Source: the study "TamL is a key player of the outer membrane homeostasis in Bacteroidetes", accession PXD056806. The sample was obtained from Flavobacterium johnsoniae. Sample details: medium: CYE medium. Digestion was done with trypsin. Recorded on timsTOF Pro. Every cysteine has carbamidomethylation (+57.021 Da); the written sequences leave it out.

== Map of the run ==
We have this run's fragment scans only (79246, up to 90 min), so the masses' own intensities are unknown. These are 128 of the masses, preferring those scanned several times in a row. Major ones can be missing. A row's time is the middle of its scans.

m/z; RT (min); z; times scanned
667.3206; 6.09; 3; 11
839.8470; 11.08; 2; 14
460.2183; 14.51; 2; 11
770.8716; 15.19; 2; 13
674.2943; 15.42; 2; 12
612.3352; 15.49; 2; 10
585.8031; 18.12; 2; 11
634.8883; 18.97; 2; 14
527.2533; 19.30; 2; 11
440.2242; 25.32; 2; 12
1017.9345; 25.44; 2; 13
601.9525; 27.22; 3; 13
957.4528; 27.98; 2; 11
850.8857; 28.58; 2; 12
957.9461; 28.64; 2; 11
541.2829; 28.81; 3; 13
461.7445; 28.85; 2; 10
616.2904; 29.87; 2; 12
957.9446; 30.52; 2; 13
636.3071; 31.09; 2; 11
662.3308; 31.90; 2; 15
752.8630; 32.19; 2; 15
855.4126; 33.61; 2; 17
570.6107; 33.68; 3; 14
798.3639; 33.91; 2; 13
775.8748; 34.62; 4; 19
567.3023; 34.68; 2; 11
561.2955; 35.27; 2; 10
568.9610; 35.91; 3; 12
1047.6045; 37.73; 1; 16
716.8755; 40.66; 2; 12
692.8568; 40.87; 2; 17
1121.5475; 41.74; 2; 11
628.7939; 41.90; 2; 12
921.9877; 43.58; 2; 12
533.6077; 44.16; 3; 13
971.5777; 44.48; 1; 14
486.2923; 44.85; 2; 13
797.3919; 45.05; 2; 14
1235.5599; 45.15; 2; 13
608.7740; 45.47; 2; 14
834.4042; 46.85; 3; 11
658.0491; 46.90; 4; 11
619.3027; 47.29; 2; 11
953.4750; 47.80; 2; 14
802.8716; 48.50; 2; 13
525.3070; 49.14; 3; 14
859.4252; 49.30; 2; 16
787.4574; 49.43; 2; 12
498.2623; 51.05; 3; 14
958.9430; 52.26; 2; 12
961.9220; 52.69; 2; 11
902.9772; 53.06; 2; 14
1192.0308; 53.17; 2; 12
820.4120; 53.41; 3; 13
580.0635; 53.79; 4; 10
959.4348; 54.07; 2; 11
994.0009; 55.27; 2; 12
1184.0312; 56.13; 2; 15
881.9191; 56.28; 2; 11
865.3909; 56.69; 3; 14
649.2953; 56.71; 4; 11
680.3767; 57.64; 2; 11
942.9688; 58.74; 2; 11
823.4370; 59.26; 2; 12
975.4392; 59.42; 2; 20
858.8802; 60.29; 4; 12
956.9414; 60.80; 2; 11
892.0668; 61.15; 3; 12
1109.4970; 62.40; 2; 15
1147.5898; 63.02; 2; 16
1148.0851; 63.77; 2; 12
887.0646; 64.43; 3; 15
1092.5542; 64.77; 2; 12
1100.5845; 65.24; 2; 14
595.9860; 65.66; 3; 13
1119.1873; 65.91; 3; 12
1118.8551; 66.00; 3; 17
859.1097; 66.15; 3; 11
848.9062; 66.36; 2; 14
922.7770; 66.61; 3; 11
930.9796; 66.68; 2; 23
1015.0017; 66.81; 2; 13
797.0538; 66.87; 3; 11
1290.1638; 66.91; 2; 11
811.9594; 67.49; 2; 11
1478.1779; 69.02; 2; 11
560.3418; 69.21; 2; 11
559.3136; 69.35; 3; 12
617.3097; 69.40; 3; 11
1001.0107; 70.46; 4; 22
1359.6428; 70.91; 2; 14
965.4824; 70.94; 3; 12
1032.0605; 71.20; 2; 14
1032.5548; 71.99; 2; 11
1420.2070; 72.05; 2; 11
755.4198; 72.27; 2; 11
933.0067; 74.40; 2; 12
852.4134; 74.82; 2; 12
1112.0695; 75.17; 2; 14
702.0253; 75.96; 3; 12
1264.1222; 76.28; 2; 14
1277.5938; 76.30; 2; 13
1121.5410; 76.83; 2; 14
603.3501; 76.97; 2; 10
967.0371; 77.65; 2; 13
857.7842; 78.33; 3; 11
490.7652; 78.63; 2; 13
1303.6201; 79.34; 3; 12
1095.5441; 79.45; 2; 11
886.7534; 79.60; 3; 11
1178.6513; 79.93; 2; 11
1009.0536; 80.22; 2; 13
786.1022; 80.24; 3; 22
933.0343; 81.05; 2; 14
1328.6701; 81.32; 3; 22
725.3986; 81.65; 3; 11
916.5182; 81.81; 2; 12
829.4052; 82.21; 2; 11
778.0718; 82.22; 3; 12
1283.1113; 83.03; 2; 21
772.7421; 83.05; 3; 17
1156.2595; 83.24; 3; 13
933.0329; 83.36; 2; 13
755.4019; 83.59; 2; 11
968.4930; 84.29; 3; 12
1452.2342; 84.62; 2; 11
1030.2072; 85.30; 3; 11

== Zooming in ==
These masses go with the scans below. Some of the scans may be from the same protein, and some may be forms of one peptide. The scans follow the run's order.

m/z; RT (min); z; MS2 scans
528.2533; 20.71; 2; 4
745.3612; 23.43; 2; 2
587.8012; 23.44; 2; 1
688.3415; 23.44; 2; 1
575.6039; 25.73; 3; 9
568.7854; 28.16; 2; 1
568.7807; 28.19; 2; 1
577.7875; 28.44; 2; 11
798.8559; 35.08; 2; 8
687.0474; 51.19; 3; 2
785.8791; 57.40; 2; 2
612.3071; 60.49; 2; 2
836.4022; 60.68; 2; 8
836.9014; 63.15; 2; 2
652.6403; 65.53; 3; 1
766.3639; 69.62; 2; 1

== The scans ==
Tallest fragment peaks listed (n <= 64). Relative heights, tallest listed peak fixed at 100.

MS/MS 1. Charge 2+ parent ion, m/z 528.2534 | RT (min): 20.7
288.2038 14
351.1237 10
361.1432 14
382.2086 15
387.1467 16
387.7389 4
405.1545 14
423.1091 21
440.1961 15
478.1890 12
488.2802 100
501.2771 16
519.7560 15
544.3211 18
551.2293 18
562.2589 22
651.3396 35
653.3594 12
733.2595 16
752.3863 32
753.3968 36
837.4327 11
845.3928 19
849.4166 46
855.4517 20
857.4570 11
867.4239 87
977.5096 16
Best hit: STDTYAEIR (prob. 0.99)
Peak identities: 288.2038 y2+ | 387.1467 b4-H2O+ | 405.1545 b4+ | 488.2802 y4+ | 651.3396 y5+ | 752.3863 y6+ | 849.4166 y7-H2O+ | 867.4239 y7+

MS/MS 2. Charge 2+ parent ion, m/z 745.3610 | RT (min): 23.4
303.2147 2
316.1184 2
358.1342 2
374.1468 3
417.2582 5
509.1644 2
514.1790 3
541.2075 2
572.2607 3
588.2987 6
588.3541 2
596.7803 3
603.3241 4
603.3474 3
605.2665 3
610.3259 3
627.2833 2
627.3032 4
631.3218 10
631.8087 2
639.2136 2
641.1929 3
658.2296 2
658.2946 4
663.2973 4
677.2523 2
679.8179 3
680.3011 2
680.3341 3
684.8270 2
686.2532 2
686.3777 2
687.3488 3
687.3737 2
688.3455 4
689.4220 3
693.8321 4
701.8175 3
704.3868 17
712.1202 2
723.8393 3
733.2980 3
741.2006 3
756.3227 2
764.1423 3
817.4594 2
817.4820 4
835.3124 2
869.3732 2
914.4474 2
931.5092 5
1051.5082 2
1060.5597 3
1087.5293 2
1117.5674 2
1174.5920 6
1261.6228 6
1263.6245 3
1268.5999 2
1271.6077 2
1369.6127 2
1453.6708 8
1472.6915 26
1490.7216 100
Best hit: NNSGGENITWNRK (prob. 0.99)
Peak identities: 303.2147 y2+ | 358.1342 internal-GGEN | 417.2582 y3+ | 541.2075 b6-H2O+ | 603.3474 y4+ | 631.3218 y11++ | 663.2973 b12-H2O++ | 679.8179 y12-NH3++ | 686.3777 y5-H2O+ | 687.3488 y5-NH3+ | 688.3455 y12++ | 704.3868 y5+ | 817.4594 y6+ | 869.3732 b9-H2O+ | 931.5092 y7+ | 1060.5597 y8+ | 1117.5674 y9+ | 1174.5920 y10+ | 1261.6228 y11+

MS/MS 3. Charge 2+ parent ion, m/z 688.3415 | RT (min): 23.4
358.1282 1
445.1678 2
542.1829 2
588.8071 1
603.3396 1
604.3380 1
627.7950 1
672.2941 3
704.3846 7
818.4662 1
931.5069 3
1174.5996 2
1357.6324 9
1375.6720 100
Compared with scan 2, the neutral mass is about 114.04 Da lighter. Recurring here: that scan's y4+, y5+, y7+ and y10+.
Best hit: NSGGENITWNRK (prob. 0.90)
Peak identities: 445.1678 b5+ | 542.1829 b6-NH3+ | 603.3396 y4+ | 672.2941 b7+ | 704.3846 y5+ | 931.5069 y7+ | 1174.5996 y10+ | 1375.6720 precursor+

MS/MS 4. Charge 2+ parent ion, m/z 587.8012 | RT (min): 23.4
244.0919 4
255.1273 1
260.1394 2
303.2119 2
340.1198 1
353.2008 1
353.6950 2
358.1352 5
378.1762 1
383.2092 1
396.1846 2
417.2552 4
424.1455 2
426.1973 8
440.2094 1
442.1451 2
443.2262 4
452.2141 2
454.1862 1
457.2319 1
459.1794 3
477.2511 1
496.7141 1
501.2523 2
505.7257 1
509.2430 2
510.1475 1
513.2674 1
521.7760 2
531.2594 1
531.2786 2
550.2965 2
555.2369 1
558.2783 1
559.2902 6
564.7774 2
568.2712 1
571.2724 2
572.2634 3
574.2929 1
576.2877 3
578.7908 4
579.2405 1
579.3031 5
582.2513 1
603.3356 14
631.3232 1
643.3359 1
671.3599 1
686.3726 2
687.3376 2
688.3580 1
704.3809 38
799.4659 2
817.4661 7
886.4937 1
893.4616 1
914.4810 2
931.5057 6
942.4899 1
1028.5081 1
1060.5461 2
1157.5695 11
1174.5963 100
Relative to scan 3, the neutral mass is about 201.08 Da lighter. Shared peaks include scan 3's y4+, y5+ and y7+. Shifted by that mass: that scan's b5+ to 244.0919 (b3+ here).
Best hit: GGENITWNRK (prob. 0.99)
Peak identities: 244.0919 b3+ | 303.2119 y2+ | 340.1198 b4-H2O+ | 358.1352 b4+ | 417.2552 y3+ | 454.1862 b5-NH3+ | 457.2319 internal-WNR | 521.7760 y8-H2O++ | 555.2369 b6-NH3+ | 558.2783 internal-TWNR | 559.2902 y9++ | 572.2634 b6+ | 578.7908 precursor-H2O++ | 603.3356 y4+ | 686.3726 y5-H2O+ | 704.3809 y5+ | 799.4659 y6-H2O+ | 817.4661 y6+ | 914.4810 y7-NH3+ | 931.5057 y7+ | 1060.5461 y8+ | 1174.5963 precursor+

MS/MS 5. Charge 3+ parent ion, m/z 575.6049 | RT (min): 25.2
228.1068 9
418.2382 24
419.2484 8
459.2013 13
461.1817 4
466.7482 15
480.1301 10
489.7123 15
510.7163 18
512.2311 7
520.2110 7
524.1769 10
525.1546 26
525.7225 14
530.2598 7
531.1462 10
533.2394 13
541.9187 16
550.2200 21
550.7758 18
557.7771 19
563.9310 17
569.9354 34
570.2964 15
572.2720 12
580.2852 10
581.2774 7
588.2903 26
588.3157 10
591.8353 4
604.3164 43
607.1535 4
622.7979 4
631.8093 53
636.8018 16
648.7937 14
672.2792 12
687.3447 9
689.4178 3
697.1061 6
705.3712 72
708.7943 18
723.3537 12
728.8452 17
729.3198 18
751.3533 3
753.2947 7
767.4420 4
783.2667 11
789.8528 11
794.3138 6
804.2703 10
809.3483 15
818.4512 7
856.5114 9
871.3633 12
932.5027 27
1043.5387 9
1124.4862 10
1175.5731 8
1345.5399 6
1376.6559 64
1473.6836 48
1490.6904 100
Best hit: AYNNSGGENITWN[Deamidated]RK (prob. 0.90)
Peak identities: 418.2382 y3+ | 466.7482 y7++ | 550.2200 b5+ | 550.7758 y9-H2O++ | 569.9354 precursor-NH3+++ | 588.2903 y10++ | 604.3164 y4+ | 622.7979 y11-H2O++ | 631.8093 y11++ | 687.3447 y5-H2O+ | 705.3712 y5+ | 789.8528 b14++ | 818.4512 y6+ | 932.5027 y7+ | 1043.5387 y8-H2O+ | 1175.5731 y10+ | 1376.6559 y12+ | 1473.6836 y13-NH3+ | 1490.6904 y13+

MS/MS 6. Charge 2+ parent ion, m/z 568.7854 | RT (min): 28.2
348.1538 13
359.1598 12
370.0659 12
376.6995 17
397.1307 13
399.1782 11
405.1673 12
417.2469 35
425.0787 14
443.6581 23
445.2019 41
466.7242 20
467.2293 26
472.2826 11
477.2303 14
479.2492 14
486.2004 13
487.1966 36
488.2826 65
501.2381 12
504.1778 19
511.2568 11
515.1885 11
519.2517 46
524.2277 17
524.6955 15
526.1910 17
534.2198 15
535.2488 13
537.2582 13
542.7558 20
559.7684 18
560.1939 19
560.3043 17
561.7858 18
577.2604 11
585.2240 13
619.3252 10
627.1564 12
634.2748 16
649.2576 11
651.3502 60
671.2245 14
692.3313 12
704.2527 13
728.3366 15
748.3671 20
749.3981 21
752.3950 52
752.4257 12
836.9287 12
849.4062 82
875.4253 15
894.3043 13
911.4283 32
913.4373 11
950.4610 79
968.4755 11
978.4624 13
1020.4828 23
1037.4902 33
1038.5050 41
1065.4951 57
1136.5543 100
Relative to scan 1, this peptide measures about 81.06 Da heavier. Recurring here: that scan's y4+, y5+ and y6+.
Best hit: VSTD[Dehydrated]TYAEIR (prob. 0.80) / VST[Dehydrated]DTYAEIR (prob. 0.05)
Localization is not certain.
Peak identities (top candidate): 376.6995 y6++ | 417.2469 y3+ | 466.7242 y8-H2O++ | 488.2826 y4+ | 519.2517 y9++ | 651.3502 y5+ | 752.3950 y6+ | 849.4062 y7+ | 950.4610 y8+ | 1037.4902 y9+ | 1136.5543 precursor+

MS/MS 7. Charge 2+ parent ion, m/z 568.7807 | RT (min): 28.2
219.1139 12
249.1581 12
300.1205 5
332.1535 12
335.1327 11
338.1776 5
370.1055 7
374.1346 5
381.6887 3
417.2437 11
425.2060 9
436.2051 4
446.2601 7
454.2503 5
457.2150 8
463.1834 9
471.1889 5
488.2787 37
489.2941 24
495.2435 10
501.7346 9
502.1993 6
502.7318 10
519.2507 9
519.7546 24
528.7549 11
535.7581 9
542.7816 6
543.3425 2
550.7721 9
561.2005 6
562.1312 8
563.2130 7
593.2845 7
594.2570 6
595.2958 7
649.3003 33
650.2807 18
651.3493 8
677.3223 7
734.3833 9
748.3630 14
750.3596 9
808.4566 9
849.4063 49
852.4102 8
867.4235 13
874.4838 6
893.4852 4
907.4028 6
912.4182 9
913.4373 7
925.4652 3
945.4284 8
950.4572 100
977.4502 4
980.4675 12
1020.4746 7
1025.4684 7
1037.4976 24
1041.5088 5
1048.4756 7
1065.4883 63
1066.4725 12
Best hit: VSTDT[Dehydrated]YAEIR (prob. 0.70) / VST[Dehydrated]DTYAEIR (prob. 0.15) / VSTD[Dehydrated]TYAEIR (prob. 0.05)
Localization is not certain.
Peak identities (top candidate): 300.1205 internal-TDT[Dehydrated] | 417.2437 y3+ | 425.2060 y7++ | 463.1834 internal-TDT[Dehydrated]Y | 488.2787 y4+ | 519.2507 y9++ | 651.3493 y5+ | 734.3833 y6+ | 849.4063 y7+ | 950.4572 y8+ | 1020.4746 y9-NH3+ | 1037.4976 y9+

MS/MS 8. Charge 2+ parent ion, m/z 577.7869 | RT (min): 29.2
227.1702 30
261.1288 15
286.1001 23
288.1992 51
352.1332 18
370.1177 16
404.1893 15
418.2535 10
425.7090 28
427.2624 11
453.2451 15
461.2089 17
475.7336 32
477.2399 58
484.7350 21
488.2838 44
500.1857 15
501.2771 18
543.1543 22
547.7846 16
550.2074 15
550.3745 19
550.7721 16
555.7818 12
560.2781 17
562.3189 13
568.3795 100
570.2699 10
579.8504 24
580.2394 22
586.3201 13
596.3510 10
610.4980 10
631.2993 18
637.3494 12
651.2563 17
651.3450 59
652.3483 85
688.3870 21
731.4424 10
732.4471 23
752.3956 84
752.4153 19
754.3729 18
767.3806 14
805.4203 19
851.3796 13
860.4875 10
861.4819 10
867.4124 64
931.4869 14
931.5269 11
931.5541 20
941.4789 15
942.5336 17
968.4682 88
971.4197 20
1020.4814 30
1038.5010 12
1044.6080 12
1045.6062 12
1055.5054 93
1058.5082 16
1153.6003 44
Compared with scan 1, this peptide measures about 99.07 Da heavier. The peaks in common include that scan's y2+, y4+, y5+, y6+ and y7+.
Best hit: VSTDTYAEIR (prob. 0.99)
Peak identities: 288.1992 y2+ | 425.7090 y7-NH3++ | 475.7336 y8-H2O++ | 484.7350 y8++ | 488.2838 y4+ | 651.3450 y5+ | 752.3956 y6+ | 867.4124 y7+ | 968.4682 y8+ | 1055.5054 y9+

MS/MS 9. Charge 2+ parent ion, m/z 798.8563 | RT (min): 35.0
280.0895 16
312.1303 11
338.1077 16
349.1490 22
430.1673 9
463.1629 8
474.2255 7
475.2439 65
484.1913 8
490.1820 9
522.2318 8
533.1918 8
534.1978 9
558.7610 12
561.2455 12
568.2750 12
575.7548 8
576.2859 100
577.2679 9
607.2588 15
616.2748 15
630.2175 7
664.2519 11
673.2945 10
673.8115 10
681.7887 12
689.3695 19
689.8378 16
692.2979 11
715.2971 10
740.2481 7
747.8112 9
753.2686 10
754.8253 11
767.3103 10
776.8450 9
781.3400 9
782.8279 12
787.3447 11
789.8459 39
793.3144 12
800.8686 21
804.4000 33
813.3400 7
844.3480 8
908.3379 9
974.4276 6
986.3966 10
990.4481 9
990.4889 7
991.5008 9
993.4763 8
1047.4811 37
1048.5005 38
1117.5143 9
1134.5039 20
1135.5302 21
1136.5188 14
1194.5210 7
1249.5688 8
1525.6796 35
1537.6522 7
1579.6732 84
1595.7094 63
Best hit: AYNNSGGEN[Deamidated]ITWNR (prob. 0.99)
Peak identities: 349.1490 b3+ | 475.2439 y3+ | 533.1918 b5-NH3+ | 558.7610 y10-H2O++ | 576.2859 y4+ | 607.2588 b6+ | 616.2748 y11-NH3++ | 673.2945 y12-NH3++ | 689.3695 y5+ | 754.8253 y13-NH3++ | 789.8459 precursor-H2O++ | 793.3144 b8+ | 804.4000 y6+ | 908.3379 b9+ | 990.4481 y8+ | 1047.4811 y9+ | 1134.5039 y10+ | 1525.6796 y13+

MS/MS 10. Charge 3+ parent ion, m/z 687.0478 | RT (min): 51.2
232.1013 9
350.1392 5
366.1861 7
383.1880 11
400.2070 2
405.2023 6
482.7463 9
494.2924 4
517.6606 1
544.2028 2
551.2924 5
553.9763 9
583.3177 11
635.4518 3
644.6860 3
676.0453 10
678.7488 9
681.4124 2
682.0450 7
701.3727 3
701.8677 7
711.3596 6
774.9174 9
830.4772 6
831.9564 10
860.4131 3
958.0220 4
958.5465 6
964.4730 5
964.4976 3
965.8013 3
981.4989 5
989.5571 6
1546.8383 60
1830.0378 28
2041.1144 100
Best hit: QTGILPNSELRKNNFSLK (prob. 0.60)
Peak identities: 383.1880 b4-NH3+ | 494.2924 y4+ | 774.9174 b14-NH3++ | 830.4772 y14++ | 989.5571 y8-NH3+ | 1546.8383 y13+ | 1830.0378 y16+

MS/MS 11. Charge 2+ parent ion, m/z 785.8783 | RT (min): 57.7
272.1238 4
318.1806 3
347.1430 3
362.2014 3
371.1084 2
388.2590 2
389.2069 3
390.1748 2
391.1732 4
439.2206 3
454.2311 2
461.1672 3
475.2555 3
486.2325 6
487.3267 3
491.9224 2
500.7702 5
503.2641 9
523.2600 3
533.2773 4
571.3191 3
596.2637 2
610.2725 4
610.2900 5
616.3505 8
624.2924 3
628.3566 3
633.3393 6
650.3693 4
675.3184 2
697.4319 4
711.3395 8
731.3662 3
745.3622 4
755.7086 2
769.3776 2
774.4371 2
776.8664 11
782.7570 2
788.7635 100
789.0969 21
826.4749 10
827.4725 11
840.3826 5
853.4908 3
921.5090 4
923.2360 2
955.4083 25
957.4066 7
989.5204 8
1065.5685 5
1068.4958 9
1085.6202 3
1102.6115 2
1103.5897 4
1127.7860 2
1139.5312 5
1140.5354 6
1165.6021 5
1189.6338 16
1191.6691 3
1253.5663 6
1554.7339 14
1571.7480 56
Best hit: FGINALDETSGYQR (prob. 0.99)
Peak identities: 318.1806 b3+ | 486.2325 b5-NH3+ | 503.2641 b5+ | 523.2600 y4+ | 610.2900 y5+ | 616.3505 b6+ | 675.3184 y12-NH3++ | 711.3395 y6+ | 731.3662 b7+ | 776.8664 precursor-H2O++ | 840.3826 y7+ | 955.4083 y8+ | 1068.4958 y9+ | 1139.5312 y10+ | 1140.5354 y10+ isotope | 1253.5663 y11+

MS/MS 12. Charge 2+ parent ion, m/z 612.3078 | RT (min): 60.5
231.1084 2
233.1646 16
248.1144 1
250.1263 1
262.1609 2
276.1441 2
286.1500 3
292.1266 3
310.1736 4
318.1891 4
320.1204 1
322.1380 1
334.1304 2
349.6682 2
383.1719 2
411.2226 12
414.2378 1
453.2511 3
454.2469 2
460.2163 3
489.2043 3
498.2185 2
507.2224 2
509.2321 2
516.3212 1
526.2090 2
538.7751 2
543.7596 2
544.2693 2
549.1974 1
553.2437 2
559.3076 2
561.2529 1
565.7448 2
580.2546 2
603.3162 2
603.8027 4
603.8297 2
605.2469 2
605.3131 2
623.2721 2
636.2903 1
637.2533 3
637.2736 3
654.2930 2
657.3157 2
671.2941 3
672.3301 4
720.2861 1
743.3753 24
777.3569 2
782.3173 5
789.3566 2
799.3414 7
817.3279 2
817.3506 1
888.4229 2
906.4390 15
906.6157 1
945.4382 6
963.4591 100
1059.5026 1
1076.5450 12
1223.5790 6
Best hit: FIGYANFTYK (prob. 0.99)
Peak identities: 233.1646 a2+ | 310.1736 y2+ | 411.2226 y3+ | 538.7751 y9++ | 603.8027 precursor-NH3++ | 672.3301 y5+ | 743.3753 y6+ | 888.4229 y7-H2O+ | 906.4390 y7+ | 945.4382 y8-H2O+ | 963.4591 y8+ | 1059.5026 b9-H2O+ | 1076.5450 y9+

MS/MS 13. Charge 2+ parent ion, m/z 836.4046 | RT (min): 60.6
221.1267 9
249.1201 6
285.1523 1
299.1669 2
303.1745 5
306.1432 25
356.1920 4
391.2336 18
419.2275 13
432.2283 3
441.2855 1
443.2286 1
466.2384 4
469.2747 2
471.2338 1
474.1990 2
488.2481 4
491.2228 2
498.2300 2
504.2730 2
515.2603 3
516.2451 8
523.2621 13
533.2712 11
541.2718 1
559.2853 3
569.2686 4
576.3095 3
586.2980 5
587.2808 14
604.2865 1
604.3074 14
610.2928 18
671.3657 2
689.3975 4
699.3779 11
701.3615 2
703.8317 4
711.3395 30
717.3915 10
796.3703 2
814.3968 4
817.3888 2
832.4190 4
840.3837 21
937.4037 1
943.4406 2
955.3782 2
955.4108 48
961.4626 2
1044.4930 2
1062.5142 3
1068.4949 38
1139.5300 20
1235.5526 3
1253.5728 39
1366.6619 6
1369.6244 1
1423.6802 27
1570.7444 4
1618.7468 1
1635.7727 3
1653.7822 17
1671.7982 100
Compared with scan 11, this peptide measures about 101.05 Da heavier. Recurring here: that scan's y4+, y5+, y6+, y7+, y8+, y9+, y10+ and y11+. Moved by the same mass: scan 11's b3+ to 419.2275 (b4+ here), b5+ to 604.3074 (b6+ here), b6+ to 717.3915 (b7+ here), b7+ to 832.4190 (b8+ here).
Best hit: TFGINALDETSGYQR (prob. 0.99)
Peak identities: 221.1267 a2+ | 249.1201 b2+ | 303.1745 y2+ | 306.1432 b3+ | 356.1920 internal-GINA | 391.2336 a4+ | 419.2275 b4+ | 466.2384 y3+ | 515.2603 b5-H2O+ | 516.2451 b5-NH3+ | 523.2621 y4+ | 533.2712 b5+ | 576.3095 a6+ | 586.2980 b6-H2O+ | 587.2808 b6-NH3+ | 604.3074 b6+ | 610.2928 y5+ | 689.3975 a7+ | 699.3779 b7-H2O+ | 703.8317 y13-NH3++ | 711.3395 y6+ | 717.3915 b7+ | 832.4190 b8+ | 840.3837 y7+ | 937.4037 y8-H2O+ | 955.4108 y8+ | 961.4626 b9+ | 1044.4930 b10-H2O+ | 1062.5142 b10+ | 1068.4949 y9+ | 1139.5300 y10+ | 1235.5526 y11-H2O+ | 1253.5728 y11+ | 1366.6619 y12+ | 1369.6244 b13+ | 1423.6802 y13+ | 1570.7444 y14+ | 1671.7982 precursor+

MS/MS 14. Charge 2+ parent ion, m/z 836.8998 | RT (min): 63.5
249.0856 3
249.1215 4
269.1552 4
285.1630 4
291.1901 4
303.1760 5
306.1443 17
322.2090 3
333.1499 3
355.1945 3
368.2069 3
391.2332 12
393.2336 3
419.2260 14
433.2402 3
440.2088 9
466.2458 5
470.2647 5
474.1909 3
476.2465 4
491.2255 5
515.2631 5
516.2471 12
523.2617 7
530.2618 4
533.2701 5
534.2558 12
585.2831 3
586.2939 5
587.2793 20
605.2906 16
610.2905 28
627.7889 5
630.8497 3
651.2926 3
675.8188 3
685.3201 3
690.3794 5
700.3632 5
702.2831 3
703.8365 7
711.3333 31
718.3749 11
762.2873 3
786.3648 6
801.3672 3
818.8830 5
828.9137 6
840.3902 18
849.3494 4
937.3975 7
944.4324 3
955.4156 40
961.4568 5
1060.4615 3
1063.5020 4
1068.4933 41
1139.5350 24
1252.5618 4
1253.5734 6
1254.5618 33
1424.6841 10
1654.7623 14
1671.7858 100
Against scan 13, the neutral mass is about 0.99 Da heavier. The peaks in common include scan 13's y3+, y4+, y5+, y6+, y7+, y8+, y9+ and y10+. Shifted by that mass: that scan's b5+ to 534.2558, b6+ to 605.2906, b7+ to 718.3749, b10+ to 1063.5020, y11+ to 1254.5618.
Best hit: TFGIN[Deamidated]ALDETSGYQR (prob. 0.99)
Peak identities: 249.1215 b2+ | 303.1760 y2+ | 306.1443 b3+ | 391.2332 a4+ | 419.2260 b4+ | 466.2458 y3+ | 516.2471 b5-H2O+ | 523.2617 y4+ | 534.2558 b5+ | 587.2793 b6-H2O+ | 605.2906 b6+ | 610.2905 y5+ | 627.7889 y11++ | 675.8188 y12-NH3++ | 690.3794 a7+ | 700.3632 b7-H2O+ | 703.8365 y13-H2O++ | 711.3333 y6+ | 718.3749 b7+ | 786.3648 y14++ | 840.3902 y7+ | 937.3975 y8-H2O+ | 944.4324 b9-H2O+ | 955.4156 y8+ | 1063.5020 b10+ | 1068.4933 y9+ | 1139.5350 y10+ | 1254.5618 y11+ | 1424.6841 y13+

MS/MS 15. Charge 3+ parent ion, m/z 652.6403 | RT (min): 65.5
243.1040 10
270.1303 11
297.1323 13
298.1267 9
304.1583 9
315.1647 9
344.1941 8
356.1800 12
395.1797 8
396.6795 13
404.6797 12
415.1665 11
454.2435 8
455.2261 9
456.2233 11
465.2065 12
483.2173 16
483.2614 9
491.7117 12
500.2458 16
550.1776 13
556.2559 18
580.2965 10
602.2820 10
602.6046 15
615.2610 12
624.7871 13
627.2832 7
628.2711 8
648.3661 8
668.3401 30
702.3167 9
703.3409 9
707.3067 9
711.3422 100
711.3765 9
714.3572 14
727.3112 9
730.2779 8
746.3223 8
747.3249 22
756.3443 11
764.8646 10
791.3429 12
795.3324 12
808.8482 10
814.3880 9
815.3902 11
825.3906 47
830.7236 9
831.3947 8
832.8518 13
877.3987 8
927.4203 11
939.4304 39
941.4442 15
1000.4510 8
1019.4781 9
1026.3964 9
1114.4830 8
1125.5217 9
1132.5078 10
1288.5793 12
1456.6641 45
Best hit: SVANGAPAYWNNPYFER (prob. 0.90)
Peak identities: 304.1583 y2+ | 356.1800 y5++ | 404.6797 y6-NH3++ | 483.2173 b6-NH3+ | 500.2458 b6+ | 668.3401 b8+ | 711.3422 y5+ | 746.3223 internal-PAYWNN | 814.3880 b9-NH3+ | 825.3906 y6+ | 831.3947 b9+ | 939.4304 y7+ | 1000.4510 b10-NH3+ | 1114.4830 b11-NH3+ | 1125.5217 y8+ | 1288.5793 y9+ | 1456.6641 y11+

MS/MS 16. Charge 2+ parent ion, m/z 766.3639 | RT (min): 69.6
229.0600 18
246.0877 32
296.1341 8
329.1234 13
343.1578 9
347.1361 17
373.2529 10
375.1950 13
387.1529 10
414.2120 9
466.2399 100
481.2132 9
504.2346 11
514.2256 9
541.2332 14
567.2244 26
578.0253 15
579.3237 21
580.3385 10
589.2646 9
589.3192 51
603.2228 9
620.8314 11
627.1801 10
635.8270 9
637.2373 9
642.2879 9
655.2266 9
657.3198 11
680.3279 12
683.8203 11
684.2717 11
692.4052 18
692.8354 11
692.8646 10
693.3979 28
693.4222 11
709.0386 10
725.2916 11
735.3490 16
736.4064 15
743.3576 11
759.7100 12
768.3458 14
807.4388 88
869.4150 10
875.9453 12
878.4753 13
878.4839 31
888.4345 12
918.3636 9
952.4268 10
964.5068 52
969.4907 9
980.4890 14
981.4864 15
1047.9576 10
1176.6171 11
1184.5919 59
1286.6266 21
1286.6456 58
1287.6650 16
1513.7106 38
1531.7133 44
Best hit: NMTGYSAN[Deamidated]LISGFR (prob. 0.98)
Peak identities: 229.0600 b2-NH3+ | 246.0877 b2+ | 329.1234 b3-H2O+ | 347.1361 b3+ | 466.2399 y4+ | 567.2244 b5+ | 579.3237 y5+ | 637.2373 b6-NH3+ | 692.4052 y6+ | 725.2916 b7+ | 807.4388 y7+ | 878.4753 y8+ | 1286.6456 y12+ | 1531.7133 precursor+

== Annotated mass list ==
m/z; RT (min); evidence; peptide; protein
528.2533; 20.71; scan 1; STDTYAEIR; SusC-like TonB-dependent receptor (A5FMY7)
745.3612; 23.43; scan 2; NNSGGENITWNRK; SusC-like TonB-dependent receptor (A5FMY7)
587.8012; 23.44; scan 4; GGENITWNRK; SusC-like TonB-dependent receptor (A5FMY7)
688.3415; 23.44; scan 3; NSGGENITWNRK; SusC-like TonB-dependent receptor (A5FMY7)
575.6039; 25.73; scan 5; AYNNSGGENITWN[Deamidated]RK; SusC-like TonB-dependent receptor (A5FMY7)
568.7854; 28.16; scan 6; VSTD[Dehydrated]TYAEIR (site uncertain); SusC-like TonB-dependent receptor (A5FMY7)
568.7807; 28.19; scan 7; VSTDT[Dehydrated]YAEIR (site uncertain); SusC-like TonB-dependent receptor (A5FMY7)
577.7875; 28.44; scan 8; VSTDTYAEIR; SusC-like TonB-dependent receptor (A5FMY7)
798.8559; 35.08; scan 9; AYNNSGGEN[Deamidated]ITWNR; SusC-like TonB-dependent receptor (A5FMY7)
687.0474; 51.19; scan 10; QTGILPNSELRKNNFSLK (uncertain); SusC-like TonB-dependent receptor (A5FMY7), if the peptide is right
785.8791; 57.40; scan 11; FGINALDETSGYQR; SusC-like TonB-dependent receptor (A5FMY7)
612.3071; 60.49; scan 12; FIGYANFTYK; SusC-like TonB-dependent receptor (A5FMY7)
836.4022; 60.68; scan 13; TFGINALDETSGYQR; SusC-like TonB-dependent receptor (A5FMY7)
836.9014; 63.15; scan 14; TFGIN[Deamidated]ALDETSGYQR; SusC-like TonB-dependent receptor (A5FMY7)
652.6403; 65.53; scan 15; SVANGAPAYWNNPYFER; SusC-like TonB-dependent receptor (A5FMY7)
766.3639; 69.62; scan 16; NMTGYSAN[Deamidated]LISGFR; SusC-like TonB-dependent receptor (A5FMY7)

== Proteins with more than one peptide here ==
- Scans 1, 2, 3, 4, 5, 6, 7, 8, 9, 11, 12, 13, 14, 15 and 16: 12 peptides of SusC-like TonB-dependent receptor (Fjoh_0403, A5FMY7). These scans cover residues 430-443, 458-489, 501-510, 521-530 and 542-556 of its 1083 residues. Scan 10 may belong here too.